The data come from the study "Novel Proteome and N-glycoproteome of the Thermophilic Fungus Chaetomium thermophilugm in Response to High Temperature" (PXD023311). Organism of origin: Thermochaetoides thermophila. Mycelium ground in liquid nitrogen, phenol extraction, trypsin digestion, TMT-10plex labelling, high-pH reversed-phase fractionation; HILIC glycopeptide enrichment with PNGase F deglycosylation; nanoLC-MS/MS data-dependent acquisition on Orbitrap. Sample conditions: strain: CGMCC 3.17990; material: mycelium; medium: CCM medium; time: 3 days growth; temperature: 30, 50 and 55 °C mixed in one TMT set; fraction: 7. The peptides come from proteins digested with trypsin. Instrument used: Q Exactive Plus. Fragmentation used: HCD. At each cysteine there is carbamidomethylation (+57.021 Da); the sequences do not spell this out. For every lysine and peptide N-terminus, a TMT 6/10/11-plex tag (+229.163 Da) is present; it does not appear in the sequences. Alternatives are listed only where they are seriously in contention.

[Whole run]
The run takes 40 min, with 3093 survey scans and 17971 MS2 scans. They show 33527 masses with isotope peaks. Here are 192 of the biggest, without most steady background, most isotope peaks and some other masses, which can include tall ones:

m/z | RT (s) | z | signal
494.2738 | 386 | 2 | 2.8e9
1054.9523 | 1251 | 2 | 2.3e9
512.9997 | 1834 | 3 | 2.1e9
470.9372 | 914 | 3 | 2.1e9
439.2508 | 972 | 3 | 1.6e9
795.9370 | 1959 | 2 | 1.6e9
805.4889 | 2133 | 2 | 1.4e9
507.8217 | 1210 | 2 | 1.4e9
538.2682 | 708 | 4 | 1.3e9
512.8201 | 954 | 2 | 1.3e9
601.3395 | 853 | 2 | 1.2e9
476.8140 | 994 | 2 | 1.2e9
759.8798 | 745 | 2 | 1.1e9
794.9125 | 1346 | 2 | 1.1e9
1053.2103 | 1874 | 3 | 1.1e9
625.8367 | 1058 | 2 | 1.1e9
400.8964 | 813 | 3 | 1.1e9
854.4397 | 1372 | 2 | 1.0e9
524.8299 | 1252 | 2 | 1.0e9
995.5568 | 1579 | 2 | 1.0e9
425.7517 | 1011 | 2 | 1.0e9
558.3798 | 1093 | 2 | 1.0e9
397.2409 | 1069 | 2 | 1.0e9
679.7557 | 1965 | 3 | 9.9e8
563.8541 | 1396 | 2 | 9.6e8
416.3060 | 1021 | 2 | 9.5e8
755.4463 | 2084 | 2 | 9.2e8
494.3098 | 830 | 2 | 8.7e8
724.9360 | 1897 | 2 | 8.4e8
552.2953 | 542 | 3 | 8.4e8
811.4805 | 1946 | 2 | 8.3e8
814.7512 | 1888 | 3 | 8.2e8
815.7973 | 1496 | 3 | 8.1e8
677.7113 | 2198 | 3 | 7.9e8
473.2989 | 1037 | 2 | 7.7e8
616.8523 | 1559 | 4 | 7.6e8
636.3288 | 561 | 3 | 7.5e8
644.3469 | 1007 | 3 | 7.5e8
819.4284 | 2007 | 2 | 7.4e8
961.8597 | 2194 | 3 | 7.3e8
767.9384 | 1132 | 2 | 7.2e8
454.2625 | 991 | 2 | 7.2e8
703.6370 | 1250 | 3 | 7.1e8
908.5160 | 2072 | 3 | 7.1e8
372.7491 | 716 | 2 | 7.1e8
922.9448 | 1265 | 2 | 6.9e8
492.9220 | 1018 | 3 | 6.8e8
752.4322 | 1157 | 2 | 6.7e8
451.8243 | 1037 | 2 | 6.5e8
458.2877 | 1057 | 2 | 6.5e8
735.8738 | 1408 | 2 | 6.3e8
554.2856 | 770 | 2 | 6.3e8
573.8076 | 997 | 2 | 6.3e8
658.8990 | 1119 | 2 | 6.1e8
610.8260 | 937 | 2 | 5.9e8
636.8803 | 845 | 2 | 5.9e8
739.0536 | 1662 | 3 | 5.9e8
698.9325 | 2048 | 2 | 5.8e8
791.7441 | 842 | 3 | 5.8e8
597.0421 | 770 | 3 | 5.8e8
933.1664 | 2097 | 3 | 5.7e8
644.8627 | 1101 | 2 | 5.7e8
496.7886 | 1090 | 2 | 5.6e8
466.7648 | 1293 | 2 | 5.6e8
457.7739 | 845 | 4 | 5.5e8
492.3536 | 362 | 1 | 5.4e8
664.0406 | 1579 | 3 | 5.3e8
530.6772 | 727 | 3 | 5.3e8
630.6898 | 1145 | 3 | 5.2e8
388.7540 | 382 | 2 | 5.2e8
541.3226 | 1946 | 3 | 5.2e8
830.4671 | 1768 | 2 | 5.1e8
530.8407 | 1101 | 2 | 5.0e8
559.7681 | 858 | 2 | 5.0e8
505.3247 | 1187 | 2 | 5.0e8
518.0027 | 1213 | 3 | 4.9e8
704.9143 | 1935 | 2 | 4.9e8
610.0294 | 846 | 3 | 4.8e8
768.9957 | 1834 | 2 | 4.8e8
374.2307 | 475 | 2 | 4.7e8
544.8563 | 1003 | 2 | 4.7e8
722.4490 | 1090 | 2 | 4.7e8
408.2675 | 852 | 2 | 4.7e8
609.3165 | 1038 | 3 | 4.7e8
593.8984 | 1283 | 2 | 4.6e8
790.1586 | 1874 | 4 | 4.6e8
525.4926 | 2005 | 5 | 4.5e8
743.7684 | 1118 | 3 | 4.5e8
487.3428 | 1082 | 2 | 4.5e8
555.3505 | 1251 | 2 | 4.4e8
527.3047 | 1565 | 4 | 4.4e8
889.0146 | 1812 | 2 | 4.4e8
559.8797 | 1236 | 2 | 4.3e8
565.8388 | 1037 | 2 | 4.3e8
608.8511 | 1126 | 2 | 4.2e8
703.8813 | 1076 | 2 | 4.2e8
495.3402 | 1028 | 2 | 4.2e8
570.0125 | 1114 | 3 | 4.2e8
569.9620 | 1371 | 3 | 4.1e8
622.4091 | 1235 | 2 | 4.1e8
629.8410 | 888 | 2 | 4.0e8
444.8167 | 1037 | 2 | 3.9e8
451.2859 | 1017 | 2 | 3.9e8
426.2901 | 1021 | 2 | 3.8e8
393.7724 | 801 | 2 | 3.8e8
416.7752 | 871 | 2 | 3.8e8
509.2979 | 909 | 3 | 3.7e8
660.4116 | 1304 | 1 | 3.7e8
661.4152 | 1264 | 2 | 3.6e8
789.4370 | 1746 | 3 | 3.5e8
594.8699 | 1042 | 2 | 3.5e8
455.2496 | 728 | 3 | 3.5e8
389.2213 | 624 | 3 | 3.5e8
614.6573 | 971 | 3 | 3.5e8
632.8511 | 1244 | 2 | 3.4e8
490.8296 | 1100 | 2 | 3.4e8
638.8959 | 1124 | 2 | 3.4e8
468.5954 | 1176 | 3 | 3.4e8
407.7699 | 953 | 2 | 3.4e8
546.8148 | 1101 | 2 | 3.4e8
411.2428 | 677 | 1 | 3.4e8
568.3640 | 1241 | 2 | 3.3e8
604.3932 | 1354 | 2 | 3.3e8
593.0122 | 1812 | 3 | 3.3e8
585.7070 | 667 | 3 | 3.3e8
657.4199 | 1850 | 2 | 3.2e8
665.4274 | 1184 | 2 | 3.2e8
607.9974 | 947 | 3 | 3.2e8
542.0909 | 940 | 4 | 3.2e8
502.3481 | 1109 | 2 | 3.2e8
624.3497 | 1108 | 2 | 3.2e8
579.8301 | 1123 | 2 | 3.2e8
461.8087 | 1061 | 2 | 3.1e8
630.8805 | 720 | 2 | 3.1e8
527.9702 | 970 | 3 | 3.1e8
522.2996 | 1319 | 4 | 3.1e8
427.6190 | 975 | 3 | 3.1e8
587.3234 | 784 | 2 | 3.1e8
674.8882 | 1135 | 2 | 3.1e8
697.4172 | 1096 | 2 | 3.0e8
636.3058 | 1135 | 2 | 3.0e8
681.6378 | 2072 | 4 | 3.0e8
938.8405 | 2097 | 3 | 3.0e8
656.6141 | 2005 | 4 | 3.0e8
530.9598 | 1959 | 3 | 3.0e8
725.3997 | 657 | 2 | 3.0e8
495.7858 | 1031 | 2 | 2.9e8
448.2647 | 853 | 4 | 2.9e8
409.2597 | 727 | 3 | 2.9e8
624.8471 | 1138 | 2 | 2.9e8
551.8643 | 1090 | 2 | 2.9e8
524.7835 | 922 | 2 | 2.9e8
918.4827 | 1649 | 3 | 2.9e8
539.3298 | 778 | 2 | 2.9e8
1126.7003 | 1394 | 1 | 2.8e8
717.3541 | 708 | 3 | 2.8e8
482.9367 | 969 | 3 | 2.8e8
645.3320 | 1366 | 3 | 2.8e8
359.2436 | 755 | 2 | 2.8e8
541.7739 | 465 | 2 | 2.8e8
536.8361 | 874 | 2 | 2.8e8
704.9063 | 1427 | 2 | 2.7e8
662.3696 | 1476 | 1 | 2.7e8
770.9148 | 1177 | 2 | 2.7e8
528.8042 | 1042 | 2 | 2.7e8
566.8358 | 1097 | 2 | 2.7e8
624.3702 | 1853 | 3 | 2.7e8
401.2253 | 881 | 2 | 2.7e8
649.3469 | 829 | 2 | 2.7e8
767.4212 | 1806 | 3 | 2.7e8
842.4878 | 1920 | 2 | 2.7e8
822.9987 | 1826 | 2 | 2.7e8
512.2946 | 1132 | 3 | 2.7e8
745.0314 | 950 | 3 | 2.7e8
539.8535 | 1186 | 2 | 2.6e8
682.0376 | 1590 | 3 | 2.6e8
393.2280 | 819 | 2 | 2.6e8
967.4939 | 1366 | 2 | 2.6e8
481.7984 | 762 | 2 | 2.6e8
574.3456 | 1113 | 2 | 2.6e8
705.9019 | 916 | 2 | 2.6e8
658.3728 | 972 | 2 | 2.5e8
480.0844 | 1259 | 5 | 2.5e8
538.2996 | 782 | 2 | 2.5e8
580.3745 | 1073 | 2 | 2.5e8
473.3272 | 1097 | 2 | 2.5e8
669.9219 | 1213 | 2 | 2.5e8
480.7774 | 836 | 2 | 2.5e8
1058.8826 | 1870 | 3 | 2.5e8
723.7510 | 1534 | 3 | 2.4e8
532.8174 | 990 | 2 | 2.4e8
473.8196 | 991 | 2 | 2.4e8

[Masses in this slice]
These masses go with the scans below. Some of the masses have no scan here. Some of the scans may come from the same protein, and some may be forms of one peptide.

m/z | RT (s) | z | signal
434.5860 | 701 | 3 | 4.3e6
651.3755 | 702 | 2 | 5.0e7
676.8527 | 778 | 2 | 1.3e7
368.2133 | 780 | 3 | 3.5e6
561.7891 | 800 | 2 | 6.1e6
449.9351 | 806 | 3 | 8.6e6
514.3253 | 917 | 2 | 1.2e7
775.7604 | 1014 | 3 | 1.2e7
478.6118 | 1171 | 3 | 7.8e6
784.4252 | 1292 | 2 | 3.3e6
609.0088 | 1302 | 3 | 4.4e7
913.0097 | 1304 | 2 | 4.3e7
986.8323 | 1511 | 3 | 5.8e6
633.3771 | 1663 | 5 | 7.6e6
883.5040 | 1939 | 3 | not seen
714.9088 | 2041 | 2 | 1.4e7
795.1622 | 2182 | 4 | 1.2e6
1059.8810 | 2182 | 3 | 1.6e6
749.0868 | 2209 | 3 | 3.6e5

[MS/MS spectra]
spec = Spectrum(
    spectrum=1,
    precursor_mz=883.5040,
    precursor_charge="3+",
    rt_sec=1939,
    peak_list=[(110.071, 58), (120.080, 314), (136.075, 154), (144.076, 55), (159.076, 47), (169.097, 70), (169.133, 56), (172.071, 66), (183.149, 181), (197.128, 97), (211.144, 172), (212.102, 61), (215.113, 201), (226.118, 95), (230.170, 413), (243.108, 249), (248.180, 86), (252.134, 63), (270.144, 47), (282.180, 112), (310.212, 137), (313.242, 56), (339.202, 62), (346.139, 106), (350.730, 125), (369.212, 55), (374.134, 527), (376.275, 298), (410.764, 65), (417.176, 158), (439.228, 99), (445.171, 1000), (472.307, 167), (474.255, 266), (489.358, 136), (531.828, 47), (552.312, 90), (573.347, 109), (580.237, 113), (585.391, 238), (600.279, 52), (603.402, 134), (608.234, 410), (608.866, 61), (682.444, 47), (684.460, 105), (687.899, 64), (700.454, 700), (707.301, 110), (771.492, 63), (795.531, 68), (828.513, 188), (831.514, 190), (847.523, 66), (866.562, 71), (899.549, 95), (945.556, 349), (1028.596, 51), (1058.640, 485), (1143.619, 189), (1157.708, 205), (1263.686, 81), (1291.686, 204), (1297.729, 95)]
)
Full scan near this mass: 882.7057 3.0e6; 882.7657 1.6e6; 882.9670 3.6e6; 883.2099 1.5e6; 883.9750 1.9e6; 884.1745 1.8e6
Annotated peaks: {"y1 +K": 376.275, "y2 +L": 489.358, "y8": 1143.619, "b5²⁺": 410.764, "b7²⁺ +IE": 531.828, "b8-H2O²⁺": 573.347, "b9-H2O²⁺": 608.866, "b11-H2O²⁺": 687.899, "imm H": 110.071, "tag ion": 230.170}
Call: LIHNIIETAASIPEGQNELK (90%)

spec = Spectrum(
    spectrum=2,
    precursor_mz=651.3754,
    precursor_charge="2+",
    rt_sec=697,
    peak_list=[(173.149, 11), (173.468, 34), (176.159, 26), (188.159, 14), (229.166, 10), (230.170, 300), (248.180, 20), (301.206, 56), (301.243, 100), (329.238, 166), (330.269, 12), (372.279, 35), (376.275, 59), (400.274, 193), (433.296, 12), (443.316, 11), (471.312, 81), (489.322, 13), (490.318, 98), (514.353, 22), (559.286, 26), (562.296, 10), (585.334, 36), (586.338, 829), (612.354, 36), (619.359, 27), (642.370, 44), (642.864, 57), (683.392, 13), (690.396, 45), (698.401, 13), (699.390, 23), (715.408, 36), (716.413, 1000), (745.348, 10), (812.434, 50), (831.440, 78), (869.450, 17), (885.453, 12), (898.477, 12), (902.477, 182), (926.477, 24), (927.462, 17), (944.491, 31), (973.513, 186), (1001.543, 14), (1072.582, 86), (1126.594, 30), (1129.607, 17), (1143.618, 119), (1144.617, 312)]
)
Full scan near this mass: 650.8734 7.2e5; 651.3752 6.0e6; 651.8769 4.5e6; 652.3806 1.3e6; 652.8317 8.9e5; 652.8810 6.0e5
Annotated peaks: {"y1 +K": 376.275, "y2 +N": 490.318, "y3 +E": 619.359, "y4 +P": 716.413, "y5 +D": 831.440, "y6 +A": 902.477, "y7 +A": 973.513, "b1 +V": 329.238, "b2 +A": 400.274, "b3 +A": 471.312, "b4 +D": 586.338, "b5 +P": 683.392, "b6 +E": 812.434, "b7 +N": 926.477, "y4-H2O": 698.401, "y4-NH3": 699.390, "y6-NH3": 885.453, "a1": 301.243, "a2": 372.279, "a3": 443.316, "a7": 898.477, "precursor-H2O²⁺": 642.370, "precursor-NH3²⁺": 642.864, "tag ion": 230.170}
Call: VAADPENK (99%)

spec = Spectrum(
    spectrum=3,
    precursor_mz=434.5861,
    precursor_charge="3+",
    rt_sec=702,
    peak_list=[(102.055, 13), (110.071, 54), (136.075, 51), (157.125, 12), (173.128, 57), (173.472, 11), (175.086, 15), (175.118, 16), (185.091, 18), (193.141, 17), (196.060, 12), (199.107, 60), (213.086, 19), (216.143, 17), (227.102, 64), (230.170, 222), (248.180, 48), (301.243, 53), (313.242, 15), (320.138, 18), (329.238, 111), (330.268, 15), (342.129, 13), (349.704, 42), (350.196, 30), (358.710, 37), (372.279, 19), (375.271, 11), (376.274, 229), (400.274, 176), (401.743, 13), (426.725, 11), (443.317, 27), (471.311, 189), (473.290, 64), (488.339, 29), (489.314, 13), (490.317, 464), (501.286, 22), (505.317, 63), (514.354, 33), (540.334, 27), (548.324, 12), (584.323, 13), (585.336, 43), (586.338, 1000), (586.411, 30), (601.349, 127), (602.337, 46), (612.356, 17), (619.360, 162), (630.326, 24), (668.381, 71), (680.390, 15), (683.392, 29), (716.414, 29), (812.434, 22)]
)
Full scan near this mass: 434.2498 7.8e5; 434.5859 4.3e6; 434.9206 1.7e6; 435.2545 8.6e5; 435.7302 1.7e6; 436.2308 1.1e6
The same neutral mass as scan 2, at another charge and at about the same time. The peaks in common include scan 2's b3, b4, b5, b6, y1, y2, y3 and y4.
Annotated peaks: {"y1 +K": 376.274, "y2 +N": 490.317, "y3 +E": 619.360, "y4 +P": 716.414, "y4²⁺": 358.710, "b1 +V": 329.238, "b2 +A": 400.274, "b3 +A": 471.311, "b4 +D": 586.338, "b5 +P": 683.392, "b6 +E": 812.434, "y2-NH3": 473.290, "y3-H2O": 601.349, "y3-NH3": 602.337, "y4-H2O²⁺": 349.704, "y4-NH3²⁺": 350.196, "a1": 301.243, "a2": 372.279, "a3": 443.317, "internal DP-CO": 185.091, "internal PE-CO": 199.107, "internal DP": 213.086, "internal PE": 227.102, "internal DPE": 342.129, "imm E": 102.055, "tag ion": 230.170}
Call: VAADPENK (99%)

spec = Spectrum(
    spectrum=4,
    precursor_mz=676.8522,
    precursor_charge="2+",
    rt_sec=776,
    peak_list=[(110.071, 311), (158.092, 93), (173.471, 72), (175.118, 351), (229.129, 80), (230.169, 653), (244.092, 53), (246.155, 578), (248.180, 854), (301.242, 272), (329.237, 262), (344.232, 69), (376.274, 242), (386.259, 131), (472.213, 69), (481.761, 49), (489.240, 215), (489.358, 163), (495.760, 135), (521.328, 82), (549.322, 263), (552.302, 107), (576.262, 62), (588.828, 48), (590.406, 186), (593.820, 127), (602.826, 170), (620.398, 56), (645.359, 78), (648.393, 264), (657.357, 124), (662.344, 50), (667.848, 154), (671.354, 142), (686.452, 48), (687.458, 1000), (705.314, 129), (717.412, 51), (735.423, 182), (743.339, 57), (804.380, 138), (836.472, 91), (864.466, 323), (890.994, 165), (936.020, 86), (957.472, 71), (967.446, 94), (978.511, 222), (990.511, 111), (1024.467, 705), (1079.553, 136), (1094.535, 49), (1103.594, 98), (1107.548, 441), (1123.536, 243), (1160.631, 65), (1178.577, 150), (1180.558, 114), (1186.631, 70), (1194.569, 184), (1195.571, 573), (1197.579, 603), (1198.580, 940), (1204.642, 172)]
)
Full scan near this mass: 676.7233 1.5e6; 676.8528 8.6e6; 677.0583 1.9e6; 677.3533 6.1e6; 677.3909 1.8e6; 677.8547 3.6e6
Annotated peaks: {"y1 +R": 175.118, "y2 +A": 246.155, "y4 +NE": 489.240, "y6 +SE": 705.314, "y7 +V": 804.380, "y8 +Y": 967.446, "y9 +G": 1024.467, "b1 +V": 329.237, "b2 +G": 386.259, "b3 +Y": 549.322, "b4 +V": 648.393, "b5 +S": 735.423, "b6 +E": 864.466, "b7 +N": 978.511, "b8 +E": 1107.548, "b9 +A": 1178.577, "y1-NH3": 158.092, "y2-NH3": 229.129, "y4-NH3": 472.213, "b5-H2O": 717.412, "a1": 301.242, "a3": 521.328, "a4": 620.398, "a6": 836.472, "a8": 1079.553, "precursor-H2O²⁺": 667.848, "tag ion": 230.169}
Call: VGYVSENEAR (99%)

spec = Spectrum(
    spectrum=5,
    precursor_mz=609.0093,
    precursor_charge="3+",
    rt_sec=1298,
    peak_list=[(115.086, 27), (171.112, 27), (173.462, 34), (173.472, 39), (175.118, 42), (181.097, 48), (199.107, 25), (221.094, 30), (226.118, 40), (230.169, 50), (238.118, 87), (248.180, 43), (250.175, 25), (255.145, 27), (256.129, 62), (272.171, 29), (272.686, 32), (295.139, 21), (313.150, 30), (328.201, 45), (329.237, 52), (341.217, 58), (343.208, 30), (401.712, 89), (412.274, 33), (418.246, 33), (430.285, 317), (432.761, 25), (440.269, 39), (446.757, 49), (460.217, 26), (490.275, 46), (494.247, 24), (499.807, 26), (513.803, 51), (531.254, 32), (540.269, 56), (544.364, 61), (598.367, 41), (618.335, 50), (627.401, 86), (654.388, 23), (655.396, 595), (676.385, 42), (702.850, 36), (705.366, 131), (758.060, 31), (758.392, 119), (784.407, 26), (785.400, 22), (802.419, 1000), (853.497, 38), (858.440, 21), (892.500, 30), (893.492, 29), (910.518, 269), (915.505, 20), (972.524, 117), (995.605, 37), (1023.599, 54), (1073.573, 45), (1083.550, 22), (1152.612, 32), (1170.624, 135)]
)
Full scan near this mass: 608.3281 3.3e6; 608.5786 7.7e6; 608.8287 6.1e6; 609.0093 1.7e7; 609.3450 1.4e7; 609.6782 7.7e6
Annotated peaks: {"y1 +R": 175.118, "y2 +P": 272.171, "y3 +A": 343.208, "y4 +F": 490.275, "y5 +Q": 618.335, "y6 +S": 705.366, "y7 +P": 802.419, "y7²⁺": 401.712, "y8 +I": 915.505, "y9 +G": 972.524, "y10 +T": 1073.573, "y11 +P": 1170.624, "b1 +V": 329.237, "b2 +T": 430.285, "b4 +PQ": 655.396, "b6 +PT": 853.497, "b7 +G": 910.518, "b8 +I": 1023.599, "y2-NH3": 255.145, "y7-H2O": 784.407, "y7-NH3": 785.400, "y11-H2O": 1152.612, "b2-H2O": 412.274, "b7-H2O": 892.500, "b7-NH3": 893.492, "a4": 627.401, "a8": 995.605, "internal GI": 171.112, "internal TP-H2O": 181.097, "internal TP": 199.107, "internal PQ": 226.118, "internal PTG-H2O": 238.118, "internal PTG": 256.129, "internal PSQ-H2O": 295.139, "internal PSQ": 313.150, "internal PSQF": 460.217, "internal PSQFA": 531.254, "tag ion": 230.169}
Call: VTPQPTGIPSQFAPR (99%)

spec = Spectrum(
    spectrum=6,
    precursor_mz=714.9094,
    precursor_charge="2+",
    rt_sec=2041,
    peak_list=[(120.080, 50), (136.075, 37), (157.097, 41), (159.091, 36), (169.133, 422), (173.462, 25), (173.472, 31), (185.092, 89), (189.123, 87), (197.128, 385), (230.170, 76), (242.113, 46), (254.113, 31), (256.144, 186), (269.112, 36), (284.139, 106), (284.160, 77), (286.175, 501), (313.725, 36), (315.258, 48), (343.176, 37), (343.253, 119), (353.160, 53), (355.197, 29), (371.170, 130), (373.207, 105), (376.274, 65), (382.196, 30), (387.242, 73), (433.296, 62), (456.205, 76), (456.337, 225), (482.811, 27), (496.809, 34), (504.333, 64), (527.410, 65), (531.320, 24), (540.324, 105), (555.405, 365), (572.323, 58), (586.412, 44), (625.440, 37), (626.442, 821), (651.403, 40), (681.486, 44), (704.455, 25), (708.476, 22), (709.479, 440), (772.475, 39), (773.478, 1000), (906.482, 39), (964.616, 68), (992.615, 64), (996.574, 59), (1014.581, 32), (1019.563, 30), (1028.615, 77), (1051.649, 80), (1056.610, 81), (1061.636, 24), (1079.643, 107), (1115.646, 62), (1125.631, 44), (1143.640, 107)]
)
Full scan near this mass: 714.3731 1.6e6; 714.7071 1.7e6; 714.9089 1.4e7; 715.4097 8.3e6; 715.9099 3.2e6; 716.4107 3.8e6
Annotated peaks: {"y2 +VA": 189.123, "y3 +P": 286.175, "y4 +S": 373.207, "b1 +I": 343.253, "b2 +L": 456.337, "b3 +V": 555.405, "b4 +A": 626.442, "b5 +M(+15.99)": 773.478, "b7 +PW": 1056.610, "b8 +S": 1143.640, "y4-H2O": 355.197, "b5-CH4SO": 709.479, "b7-CH4SO": 992.615, "b8-CH4SO": 1079.643, "b8-H2O": 1125.631, "a1": 315.258, "a3": 527.410, "a7": 1028.615, "a8": 1115.646, "internal SP-CO": 157.097, "internal PV-CO": 169.133, "internal SP": 185.092, "internal PV": 197.128, "internal PW-CO": 256.144, "internal PW": 284.139, "internal SPV": 284.160, "internal PWS-H2O": 353.160, "internal PWS": 371.170, "imm W": 159.091, "tag ion": 230.170}
Call: ILVAM(+15.99)PWSPVA (99%)

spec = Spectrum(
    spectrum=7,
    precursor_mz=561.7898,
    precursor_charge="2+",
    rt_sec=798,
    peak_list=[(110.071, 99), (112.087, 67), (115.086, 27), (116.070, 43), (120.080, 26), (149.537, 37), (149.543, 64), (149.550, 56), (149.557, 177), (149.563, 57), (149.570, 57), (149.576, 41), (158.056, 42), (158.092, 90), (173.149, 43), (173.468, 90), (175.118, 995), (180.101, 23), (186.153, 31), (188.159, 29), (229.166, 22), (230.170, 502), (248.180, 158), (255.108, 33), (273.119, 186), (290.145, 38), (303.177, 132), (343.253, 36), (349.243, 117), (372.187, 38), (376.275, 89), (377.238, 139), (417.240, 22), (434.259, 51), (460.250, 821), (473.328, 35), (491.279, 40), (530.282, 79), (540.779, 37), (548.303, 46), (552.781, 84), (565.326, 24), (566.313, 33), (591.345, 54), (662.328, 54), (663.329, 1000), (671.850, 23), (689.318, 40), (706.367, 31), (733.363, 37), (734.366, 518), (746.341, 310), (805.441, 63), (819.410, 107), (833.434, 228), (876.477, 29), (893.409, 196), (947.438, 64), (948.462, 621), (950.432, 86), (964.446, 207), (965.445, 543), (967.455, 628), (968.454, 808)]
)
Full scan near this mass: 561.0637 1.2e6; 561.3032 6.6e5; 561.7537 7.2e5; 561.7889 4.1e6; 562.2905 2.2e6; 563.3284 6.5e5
Annotated peaks: {"y1 +R": 175.118, "y2 +D": 290.145, "y4 +AV": 460.250, "y7 +GGD": 689.318, "y8 +G": 746.341, "b1 +F": 377.238, "b2 +G": 434.259, "b3 +G": 491.279, "b4 +G": 548.303, "b5 +D": 663.329, "b6 +A": 734.366, "b7 +V": 833.434, "b8 +D": 948.462, "y1-NH3": 158.092, "y2-NH3": 273.119, "y3-NH3": 372.187, "a1": 349.243, "a6": 706.367, "a7": 805.441, "precursor-H2O²⁺": 552.781, "imm R-NH3": 112.087, "imm F": 120.080, "tag ion": 230.170}
Call: FGGGDAVDR (99%)

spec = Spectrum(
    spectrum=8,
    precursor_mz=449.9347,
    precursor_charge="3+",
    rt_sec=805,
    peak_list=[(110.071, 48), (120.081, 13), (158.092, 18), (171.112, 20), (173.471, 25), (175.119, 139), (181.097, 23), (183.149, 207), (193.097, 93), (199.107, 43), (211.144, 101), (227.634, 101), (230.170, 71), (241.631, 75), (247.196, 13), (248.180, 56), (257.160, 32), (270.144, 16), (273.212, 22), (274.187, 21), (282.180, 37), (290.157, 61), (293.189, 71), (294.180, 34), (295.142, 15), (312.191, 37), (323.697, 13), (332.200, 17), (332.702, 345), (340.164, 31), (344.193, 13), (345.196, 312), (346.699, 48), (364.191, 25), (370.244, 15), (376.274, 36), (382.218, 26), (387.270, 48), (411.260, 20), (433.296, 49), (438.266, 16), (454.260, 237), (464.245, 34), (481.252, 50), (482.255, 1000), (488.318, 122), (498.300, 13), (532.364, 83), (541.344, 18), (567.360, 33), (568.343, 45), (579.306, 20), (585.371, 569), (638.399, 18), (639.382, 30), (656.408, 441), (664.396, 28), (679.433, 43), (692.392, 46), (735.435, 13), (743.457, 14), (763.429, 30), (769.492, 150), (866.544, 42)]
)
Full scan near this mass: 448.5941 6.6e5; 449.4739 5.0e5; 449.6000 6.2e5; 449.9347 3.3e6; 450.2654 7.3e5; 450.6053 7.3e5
Annotated peaks: {"y1 +R": 175.119, "y2 +V": 274.187, "y3 +I": 387.270, "y4 +T": 488.318, "y5 +P": 585.371, "y5²⁺": 293.189, "y6 +A": 656.408, "y7 +L": 769.492, "y8 +P": 866.544, "b1 +D": 345.196, "b2 +H": 482.255, "b2²⁺": 241.631, "b3 +P": 579.306, "b3²⁺": 290.157, "b4 +L": 692.392, "b4²⁺": 346.699, "b5 +A": 763.429, "b5²⁺": 382.218, "y1-NH3": 158.092, "y2-NH3": 257.160, "y3-NH3": 370.244, "y5-H2O": 567.360, "y5-NH3": 568.343, "y6-H2O": 638.399, "y6-NH3": 639.382, "b2-H2O": 464.245, "a2": 454.260, "a4": 664.396, "a5": 735.435, "internal PT-CO": 171.112, "internal PT-H2O": 181.097, "internal PL-CO": 183.149, "internal PT": 199.107, "internal PL": 211.144, "internal APT": 270.144, "internal PLA": 282.180, "internal PTI-H2O": 294.180, "internal PTI": 312.191, "internal PTIV": 411.260, "imm H": 110.071, "tag ion": 230.170}
Call: DHPLAPTIVR (99%)

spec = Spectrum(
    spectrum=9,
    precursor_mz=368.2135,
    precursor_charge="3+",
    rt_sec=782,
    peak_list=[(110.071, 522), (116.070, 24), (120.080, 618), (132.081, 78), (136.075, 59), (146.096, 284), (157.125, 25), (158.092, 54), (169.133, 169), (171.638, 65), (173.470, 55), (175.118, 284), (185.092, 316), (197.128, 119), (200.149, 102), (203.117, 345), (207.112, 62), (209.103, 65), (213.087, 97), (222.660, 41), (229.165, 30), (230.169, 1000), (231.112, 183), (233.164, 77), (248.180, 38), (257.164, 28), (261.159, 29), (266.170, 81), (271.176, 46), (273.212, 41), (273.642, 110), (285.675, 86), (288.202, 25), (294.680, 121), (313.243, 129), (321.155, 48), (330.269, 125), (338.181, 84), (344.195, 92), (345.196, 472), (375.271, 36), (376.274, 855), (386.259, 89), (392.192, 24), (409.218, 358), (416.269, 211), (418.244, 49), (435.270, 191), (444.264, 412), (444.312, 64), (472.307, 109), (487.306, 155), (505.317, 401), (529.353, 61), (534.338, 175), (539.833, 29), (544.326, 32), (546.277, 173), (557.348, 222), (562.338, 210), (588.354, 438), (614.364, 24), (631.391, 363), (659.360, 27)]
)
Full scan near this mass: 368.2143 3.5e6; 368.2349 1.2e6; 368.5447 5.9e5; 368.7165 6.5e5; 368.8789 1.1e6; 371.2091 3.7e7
Annotated peaks: {"y1 +R": 175.118, "y2 +Y": 338.181, "y3 +A": 409.218, "y4 +H": 546.277, "y4²⁺": 273.642, "y5 +L": 659.360, "b1 +D": 345.196, "b2 +V": 444.264, "b3 +L": 557.348, "y1-NH3": 158.092, "y2-NH3": 321.155, "y3-NH3": 392.192, "a2": 416.269, "a3": 529.353, "imm H": 110.071, "imm Y": 136.075, "tag ion": 230.169}
Call: DVLHAYR (90%)

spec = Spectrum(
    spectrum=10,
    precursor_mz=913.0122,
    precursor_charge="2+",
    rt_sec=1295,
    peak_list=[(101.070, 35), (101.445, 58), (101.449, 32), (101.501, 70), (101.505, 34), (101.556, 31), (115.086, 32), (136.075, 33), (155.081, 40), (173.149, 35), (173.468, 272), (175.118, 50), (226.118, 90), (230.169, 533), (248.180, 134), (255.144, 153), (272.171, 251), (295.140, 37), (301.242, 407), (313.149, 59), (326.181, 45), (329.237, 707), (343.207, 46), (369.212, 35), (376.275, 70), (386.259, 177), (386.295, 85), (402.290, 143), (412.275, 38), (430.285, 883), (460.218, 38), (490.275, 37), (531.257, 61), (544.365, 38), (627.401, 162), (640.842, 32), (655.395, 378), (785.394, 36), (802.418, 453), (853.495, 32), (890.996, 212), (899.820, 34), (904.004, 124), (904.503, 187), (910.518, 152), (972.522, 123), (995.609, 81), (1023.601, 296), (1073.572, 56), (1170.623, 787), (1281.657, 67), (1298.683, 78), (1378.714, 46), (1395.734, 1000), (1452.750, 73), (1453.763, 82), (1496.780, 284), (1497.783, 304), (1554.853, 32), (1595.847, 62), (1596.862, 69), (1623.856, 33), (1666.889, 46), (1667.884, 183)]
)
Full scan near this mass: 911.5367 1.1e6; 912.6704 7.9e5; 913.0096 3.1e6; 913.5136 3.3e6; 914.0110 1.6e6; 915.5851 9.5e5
The same neutral mass as scan 5, at another charge and at about the same time. Shared peaks include scan 5's y1, y2, y3, y4, y7, y9, y10 and y11.
Annotated peaks: {"y1 +R": 175.118, "y2 +P": 272.171, "y3 +A": 343.207, "y4 +F": 490.275, "y7 +PSQ": 802.418, "y9 +GI": 972.522, "y10 +T": 1073.572, "y11 +P": 1170.623, "y12 +Q": 1298.683, "y13 +P": 1395.734, "y14 +T": 1496.780, "b1 +V": 329.237, "b2 +T": 430.285, "b4 +PQ": 655.395, "b6 +PT": 853.495, "b7 +G": 910.518, "b8 +I": 1023.601, "y2-NH3": 255.144, "y3-NH3": 326.181, "y7-NH3": 785.394, "y12-NH3": 1281.657, "y12-H2O²⁺": 640.842, "y13-NH3": 1378.714, "b2-H2O": 412.275, "a1": 301.242, "a2": 402.290, "a4": 627.401, "a8": 995.609, "precursor-H2O²⁺": 904.004, "precursor-NH3²⁺": 904.503, "internal PQ": 226.118, "internal PSQ-H2O": 295.140, "internal PSQ": 313.149, "internal PTGI": 369.212, "internal PSQF": 460.218, "internal PSQFA": 531.257, "imm Q": 101.070, "tag ion": 230.169, "y14 13C": 1497.783}
Call: VTPQPTGIPSQFAPR (99%)

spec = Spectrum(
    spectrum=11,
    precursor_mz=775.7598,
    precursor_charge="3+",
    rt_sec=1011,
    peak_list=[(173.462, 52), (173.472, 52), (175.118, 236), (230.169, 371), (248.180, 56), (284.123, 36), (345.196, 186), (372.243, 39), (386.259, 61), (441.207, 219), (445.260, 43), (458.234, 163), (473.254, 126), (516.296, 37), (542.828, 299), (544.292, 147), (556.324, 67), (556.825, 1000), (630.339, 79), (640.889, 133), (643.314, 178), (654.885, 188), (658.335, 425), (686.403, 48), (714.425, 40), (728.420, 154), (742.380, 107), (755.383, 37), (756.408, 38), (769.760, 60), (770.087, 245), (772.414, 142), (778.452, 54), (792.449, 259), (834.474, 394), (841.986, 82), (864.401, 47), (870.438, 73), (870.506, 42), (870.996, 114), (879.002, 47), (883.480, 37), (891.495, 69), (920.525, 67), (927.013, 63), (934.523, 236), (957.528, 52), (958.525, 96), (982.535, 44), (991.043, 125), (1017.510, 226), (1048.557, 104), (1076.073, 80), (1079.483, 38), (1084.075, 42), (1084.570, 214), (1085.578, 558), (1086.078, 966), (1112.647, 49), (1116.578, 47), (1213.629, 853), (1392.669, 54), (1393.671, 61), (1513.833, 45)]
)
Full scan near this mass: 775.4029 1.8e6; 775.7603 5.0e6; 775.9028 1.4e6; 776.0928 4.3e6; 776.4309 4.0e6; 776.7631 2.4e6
Annotated peaks: {"y1 +R": 175.118, "y4 +PGE": 458.234, "y6 +GQ": 643.314, "y7 +V": 742.380, "y8 +Q": 870.438, "y9 +F": 1017.510, "y10 +V": 1116.578, "y11 +P": 1213.629, "y13²⁺ +PK": 834.474, "y14²⁺ +N": 891.495, "y15²⁺ +A": 927.013, "y16²⁺ +Q": 991.043, "b1 +D": 345.196, "b2 +Q": 473.254, "b3 +A": 544.292, "b4 +N": 658.335, "b5 +P": 755.383, "b6 +K": 1112.647, "b6²⁺": 556.825, "b8²⁺ +PV": 654.885, "b9²⁺ +F": 728.420, "b10²⁺ +Q": 792.449, "b11²⁺ +V": 841.986, "b13²⁺ +GQ": 934.523, "b16²⁺ +PGE": 1076.073, "y4-NH3": 441.207, "y16-NH3²⁺": 982.535, "a2": 445.260, "a3": 516.296, "a4": 630.339, "precursor-H2O³⁺": 769.760, "precursor-NH3³⁺": 770.087, "internal PGE": 284.123, "tag ion": 230.169}
Call: DQANPKPVFQVGQPGER (99%)

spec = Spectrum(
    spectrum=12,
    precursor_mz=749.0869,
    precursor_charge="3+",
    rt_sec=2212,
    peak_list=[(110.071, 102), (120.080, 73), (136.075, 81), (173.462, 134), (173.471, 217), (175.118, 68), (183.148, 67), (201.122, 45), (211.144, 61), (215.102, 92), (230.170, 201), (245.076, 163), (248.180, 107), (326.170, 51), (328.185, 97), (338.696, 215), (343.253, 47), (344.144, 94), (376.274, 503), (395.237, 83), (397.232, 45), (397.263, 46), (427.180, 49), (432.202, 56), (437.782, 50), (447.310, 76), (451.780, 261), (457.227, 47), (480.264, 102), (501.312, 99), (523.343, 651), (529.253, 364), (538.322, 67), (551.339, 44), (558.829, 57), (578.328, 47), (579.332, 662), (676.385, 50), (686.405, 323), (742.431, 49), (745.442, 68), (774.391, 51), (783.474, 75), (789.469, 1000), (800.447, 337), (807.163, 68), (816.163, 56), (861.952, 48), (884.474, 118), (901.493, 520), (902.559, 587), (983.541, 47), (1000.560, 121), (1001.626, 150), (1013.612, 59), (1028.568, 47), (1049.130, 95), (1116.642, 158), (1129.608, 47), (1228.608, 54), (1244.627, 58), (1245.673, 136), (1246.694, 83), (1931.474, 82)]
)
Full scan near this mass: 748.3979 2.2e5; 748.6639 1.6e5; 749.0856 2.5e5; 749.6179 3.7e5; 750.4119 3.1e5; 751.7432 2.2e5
Annotated peaks: {"y1 +K": 376.274, "y2 +F": 523.343, "y3 +Y": 686.405, "y4 +N": 800.447, "y5 +T": 901.493, "y6 +V": 1000.560, "y7 +E": 1129.608, "y8 +D": 1244.627, "b2 +SY": 480.264, "b3 +V": 579.332, "b4 +P": 676.385, "b5 +I": 789.469, "b6 +I": 902.559, "b7 +V": 1001.626, "b8 +D": 1116.642, "y5-NH3": 884.474, "y6-NH3": 983.541, "a3": 551.339, "internal PI-CO": 183.148, "internal VT": 201.122, "internal PI": 211.144, "internal VD": 215.102, "internal DE": 245.076, "internal IVD": 328.185, "internal VDE": 344.144, "internal IVDE": 457.227, "internal PIIVD": 538.322, "imm F": 120.080, "imm Y": 136.075, "tag ion": 230.170}
Call: SYVPIIVDEVTNYFK (99%)

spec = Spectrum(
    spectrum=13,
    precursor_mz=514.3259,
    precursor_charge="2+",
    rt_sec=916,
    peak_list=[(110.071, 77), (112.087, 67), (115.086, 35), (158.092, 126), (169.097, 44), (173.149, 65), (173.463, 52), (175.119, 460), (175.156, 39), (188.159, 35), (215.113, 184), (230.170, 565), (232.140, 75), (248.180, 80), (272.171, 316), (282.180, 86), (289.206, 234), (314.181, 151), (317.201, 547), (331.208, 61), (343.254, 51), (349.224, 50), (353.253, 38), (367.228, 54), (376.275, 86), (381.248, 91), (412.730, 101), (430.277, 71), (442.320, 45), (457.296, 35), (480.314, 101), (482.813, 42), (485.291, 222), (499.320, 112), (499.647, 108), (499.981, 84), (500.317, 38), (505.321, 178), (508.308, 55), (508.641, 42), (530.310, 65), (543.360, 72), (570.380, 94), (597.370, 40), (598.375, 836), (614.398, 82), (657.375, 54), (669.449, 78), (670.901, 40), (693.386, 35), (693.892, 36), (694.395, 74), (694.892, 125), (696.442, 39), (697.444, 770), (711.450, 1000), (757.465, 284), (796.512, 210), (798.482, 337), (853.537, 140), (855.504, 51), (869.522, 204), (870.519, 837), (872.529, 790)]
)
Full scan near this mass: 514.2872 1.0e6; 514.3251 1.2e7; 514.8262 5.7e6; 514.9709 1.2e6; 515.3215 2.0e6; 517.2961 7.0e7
Annotated peaks: {"y1 +R": 175.119, "y2 +G": 232.140, "y3 +V": 331.208, "y4 +V": 430.277, "y5 +L": 543.360, "y6 +A": 614.398, "y7 +P": 711.450, "b1 +S": 317.201, "b3 +PA": 485.291, "b4 +L": 598.375, "b5 +V": 697.444, "b6 +V": 796.512, "b7 +G": 853.537, "y1-NH3": 158.092, "y2-NH3": 215.113, "y3-NH3": 314.181, "y6-NH3": 597.370, "a1": 289.206, "a3": 457.296, "a4": 570.380, "a5": 669.449, "precursor-H2O²⁺": 505.321, "internal PA": 169.097, "internal PAL": 282.180, "internal PALV": 381.248, "internal PALVV": 480.314, "imm R-NH3": 112.087, "tag ion": 230.170}
Call: SPALVVGR (99%)

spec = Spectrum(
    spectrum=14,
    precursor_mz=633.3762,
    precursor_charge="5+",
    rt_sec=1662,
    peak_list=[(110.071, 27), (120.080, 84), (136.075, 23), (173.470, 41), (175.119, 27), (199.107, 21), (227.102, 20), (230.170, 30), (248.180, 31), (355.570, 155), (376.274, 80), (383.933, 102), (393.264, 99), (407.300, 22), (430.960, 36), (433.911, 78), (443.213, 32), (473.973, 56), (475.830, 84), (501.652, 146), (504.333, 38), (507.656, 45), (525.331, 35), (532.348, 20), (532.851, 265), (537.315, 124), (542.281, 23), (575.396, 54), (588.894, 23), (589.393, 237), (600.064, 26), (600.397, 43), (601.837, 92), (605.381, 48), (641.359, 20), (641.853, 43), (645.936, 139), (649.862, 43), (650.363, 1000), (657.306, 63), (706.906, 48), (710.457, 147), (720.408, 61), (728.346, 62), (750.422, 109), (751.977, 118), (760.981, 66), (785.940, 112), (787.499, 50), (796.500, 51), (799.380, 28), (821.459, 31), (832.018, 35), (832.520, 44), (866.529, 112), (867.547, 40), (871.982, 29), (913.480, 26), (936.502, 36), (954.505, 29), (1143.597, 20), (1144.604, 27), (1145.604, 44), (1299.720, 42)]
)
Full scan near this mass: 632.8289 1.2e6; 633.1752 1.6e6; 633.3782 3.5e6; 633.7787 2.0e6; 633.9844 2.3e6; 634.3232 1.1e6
Annotated peaks: {"y1 +R": 175.119, "y7²⁺": 537.315, "y8²⁺ +E": 601.837, "y9 +P": 1299.720, "y9²⁺": 650.363, "y9³⁺": 433.911, "y10²⁺ +I": 706.906, "y11²⁺ +S": 750.422, "y12²⁺ +A": 785.940, "y13²⁺ +A": 821.459, "y14²⁺ +T": 871.982, "y15²⁺ +E": 936.502, "b3²⁺ +KLI": 407.300, "b4²⁺ +H": 475.830, "b5²⁺ +N": 532.851, "b5³⁺": 355.570, "b6²⁺ +I": 589.393, "b6³⁺": 393.264, "b7²⁺ +I": 645.936, "b7³⁺": 430.960, "b8²⁺ +E": 710.457, "b8³⁺": 473.973, "b9²⁺ +T": 760.981, "b9³⁺": 507.656, "b10²⁺ +A": 796.500, "b11²⁺ +A": 832.018, "y9-H2O²⁺": 641.359, "y9-NH3²⁺": 641.853, "b9-H2O²⁺": 751.977, "b10-H2O²⁺": 787.499, "b12-H2O²⁺": 866.529, "internal PE-CO": 199.107, "internal PE": 227.102, "imm H": 110.071, "tag ion": 230.170, "b11²⁺ 13C": 832.520}
Call: KLIHNIIETAASIPEGQNELKR as its M+1 isotope (99%)

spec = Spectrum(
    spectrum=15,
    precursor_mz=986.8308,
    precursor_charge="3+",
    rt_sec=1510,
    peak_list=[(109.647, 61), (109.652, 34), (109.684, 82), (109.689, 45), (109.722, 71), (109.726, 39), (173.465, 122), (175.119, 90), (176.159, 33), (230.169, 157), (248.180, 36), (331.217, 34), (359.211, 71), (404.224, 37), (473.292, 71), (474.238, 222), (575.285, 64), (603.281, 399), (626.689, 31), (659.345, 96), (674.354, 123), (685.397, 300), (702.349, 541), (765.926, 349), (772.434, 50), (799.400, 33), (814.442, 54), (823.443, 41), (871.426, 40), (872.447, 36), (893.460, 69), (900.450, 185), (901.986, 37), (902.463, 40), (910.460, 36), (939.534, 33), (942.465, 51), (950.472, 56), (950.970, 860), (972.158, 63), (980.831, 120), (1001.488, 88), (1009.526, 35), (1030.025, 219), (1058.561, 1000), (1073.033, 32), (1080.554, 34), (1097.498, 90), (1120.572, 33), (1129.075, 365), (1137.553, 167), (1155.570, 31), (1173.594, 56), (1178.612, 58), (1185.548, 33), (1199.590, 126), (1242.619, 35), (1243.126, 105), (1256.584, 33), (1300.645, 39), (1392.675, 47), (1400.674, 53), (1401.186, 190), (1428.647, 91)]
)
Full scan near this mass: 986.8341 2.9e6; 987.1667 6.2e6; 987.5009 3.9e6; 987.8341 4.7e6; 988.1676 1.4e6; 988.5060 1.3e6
Annotated peaks: {"y1 +R": 175.119, "y4 +TGA": 404.224, "y7 +PLA": 685.397, "y8 +E": 814.442, "y10 +PF": 1058.561, "y11 +D": 1173.594, "y12²⁺ +K": 765.926, "y13²⁺ +D": 823.443, "y17²⁺": 1030.025, "y18²⁺ +T": 1080.554, "y19²⁺ +P": 1129.075, "y20²⁺ +V": 1178.612, "y21²⁺ +E": 1243.126, "y22²⁺ +D": 1300.645, "b1 +E": 359.211, "b2 +D": 474.238, "b3 +E": 603.281, "b4 +V": 702.349, "b5 +P": 799.400, "b6 +T": 900.450, "b11": 1428.647, "b12²⁺ +K": 893.460, "b13²⁺ +D": 950.970, "b15²⁺ +PF": 1073.033, "b16²⁺ +E": 1137.553, "b18²⁺ +PL": 1242.619, "y11-H2O": 1155.570, "y19-NH3²⁺": 1120.572, "b13-NH3²⁺": 942.465, "a1": 331.217, "a3": 575.285, "a4": 674.354, "precursor-H2O³⁺": 980.831, "internal DK": 473.292, "tag ion": 230.169}
Call: EDEVPTPCGVDKDPFEPLATGAR (99%)

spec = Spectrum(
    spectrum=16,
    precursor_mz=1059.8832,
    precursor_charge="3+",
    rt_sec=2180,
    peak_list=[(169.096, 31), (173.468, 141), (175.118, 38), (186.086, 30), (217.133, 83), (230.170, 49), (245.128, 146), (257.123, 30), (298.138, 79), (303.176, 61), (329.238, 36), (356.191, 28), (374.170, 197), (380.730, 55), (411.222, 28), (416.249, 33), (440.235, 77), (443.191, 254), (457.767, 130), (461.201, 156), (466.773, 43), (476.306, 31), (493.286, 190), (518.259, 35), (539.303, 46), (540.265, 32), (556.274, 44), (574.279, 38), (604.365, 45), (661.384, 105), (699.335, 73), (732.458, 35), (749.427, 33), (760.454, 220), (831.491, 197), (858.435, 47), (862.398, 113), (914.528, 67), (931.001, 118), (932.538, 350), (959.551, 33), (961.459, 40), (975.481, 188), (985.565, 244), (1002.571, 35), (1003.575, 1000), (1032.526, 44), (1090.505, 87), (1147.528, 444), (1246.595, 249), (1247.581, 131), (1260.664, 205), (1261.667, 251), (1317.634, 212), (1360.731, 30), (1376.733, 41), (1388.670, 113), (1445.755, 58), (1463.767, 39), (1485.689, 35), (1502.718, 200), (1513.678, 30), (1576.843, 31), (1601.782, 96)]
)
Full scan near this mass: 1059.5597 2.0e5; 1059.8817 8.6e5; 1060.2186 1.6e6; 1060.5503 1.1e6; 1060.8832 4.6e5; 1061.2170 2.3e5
Annotated peaks: {"y1 +R": 175.118, "y2 +Q": 303.176, "y3 +H": 440.235, "y4 +V": 539.303, "y5 +C": 699.335, "y6 +Y": 862.398, "y7 +L": 975.481, "y8 +D": 1090.505, "y9 +G": 1147.528, "y10 +V": 1246.595, "y11 +A": 1317.634, "y12 +A": 1388.670, "y13 +N": 1502.718, "y14 +V": 1601.782, "b1 +V": 329.238, "b2 +F": 476.306, "b3 +Q": 604.365, "b4 +G": 661.384, "b5 +V": 760.454, "b6 +A": 831.491, "b7 +T": 932.538, "b8 +A": 1003.575, "b11 +PFE": 1376.733, "b12 +S": 1463.767, "b13 +L": 1576.843, "y13-NH3": 1485.689, "b7-H2O": 914.528, "b8-H2O": 985.565, "b12-H2O": 1445.755, "a5": 732.458, "internal AP": 169.096, "internal QG": 186.086, "internal PF-CO": 217.133, "internal PF": 245.128, "internal NAA": 257.123, "internal QGVA": 356.191, "internal PFE": 374.170, "internal PFES": 461.201, "tag ion": 230.170}
Call: VFQGVATAPFESLVNAAVGDLYCVHQR (99%)

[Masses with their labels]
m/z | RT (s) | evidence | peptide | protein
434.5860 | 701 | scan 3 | VAADPENK | NIPSNAP domain-containing protein (G0S0N9)
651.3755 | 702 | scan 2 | VAADPENK | NIPSNAP domain-containing protein (G0S0N9)
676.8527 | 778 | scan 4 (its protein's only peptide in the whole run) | VGYVSENEAR | PhoD-like phosphatase metallophosphatase domain-containing protein (G0SF85) (rests on one peptide)
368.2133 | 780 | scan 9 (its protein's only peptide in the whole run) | DVLHAYR | Histone deacetylase complex subunit SAP30 Sin3 binding domain-containing protein (G0S3Q8) (rests on one peptide)
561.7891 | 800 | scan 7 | FGGGDAVDR | Branchpoint-bridging protein (G0SH06)
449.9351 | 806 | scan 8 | DHPLAPTIVR | Uncharacterized protein (G0SCR1)
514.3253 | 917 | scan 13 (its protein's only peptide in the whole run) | SPALVVGR | Enoyl-CoA hydratase domain-containing protein 3, mitochondrial (G0SC26) (rests on one peptide)
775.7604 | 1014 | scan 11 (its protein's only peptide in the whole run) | DQANPKPVFQVGQPGER | Exo-beta-1,3-glucanase-like protein (G0S3N2) (rests on one peptide)
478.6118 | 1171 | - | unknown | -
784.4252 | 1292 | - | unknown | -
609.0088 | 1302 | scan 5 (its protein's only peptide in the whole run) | VTPQPTGIPSQFAPR | Actin-related protein 2/3 complex subunit 5 (G0RY60) (rests on one peptide)
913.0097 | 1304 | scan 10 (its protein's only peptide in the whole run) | VTPQPTGIPSQFAPR | Actin-related protein 2/3 complex subunit 5 (G0RY60) (rests on one peptide)
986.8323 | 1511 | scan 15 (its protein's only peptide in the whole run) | EDEVPTPCGVDKDPFEPLATGAR | Uncharacterized protein (G0RZQ7) (rests on one peptide)
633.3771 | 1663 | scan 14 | KLIHNIIETAASIPEGQNELKR as its M+1 isotope | Branchpoint-bridging protein (G0SH06)
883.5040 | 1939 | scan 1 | LIHNIIETAASIPEGQNELK | Branchpoint-bridging protein (G0SH06)
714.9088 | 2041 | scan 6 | ILVAM(+15.99)PWSPVA | NIPSNAP domain-containing protein (G0S0N9)
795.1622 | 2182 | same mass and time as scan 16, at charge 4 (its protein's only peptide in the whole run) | VFQGVATAPFESLVNAAVGDLYCVHQR | Major facilitator superfamily (MFS) profile domain-containing protein (G0S3S9) (rests on one peptide)
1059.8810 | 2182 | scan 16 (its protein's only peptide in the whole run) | VFQGVATAPFESLVNAAVGDLYCVHQR | Major facilitator superfamily (MFS) profile domain-containing protein (G0S3S9) (rests on one peptide)
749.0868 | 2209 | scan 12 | SYVPIIVDEVTNYFK | Uncharacterized protein (G0SCR1)

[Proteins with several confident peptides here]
- Scans 1, 7 and 14: 3 peptides of Branchpoint-bridging protein (CTHT_0068240, G0SH06, Chaetomium thermophilum). These scans cover residues 264-285 and 364-372 of its 591 residues.
- Scans 2, 3 and 6: 2 peptides of NIPSNAP domain-containing protein (CTHT_0010700, G0S0N9, Chaetomium thermophilum). These scans cover residues 170-177 and 345-355 of its 355 residues.
- Scans 8 and 12: 2 peptides of Uncharacterized protein (CTHT_0058120, G0SCR1, Chaetomium thermophilum). These scans cover residues 227-241 and 492-501 of its 594 residues.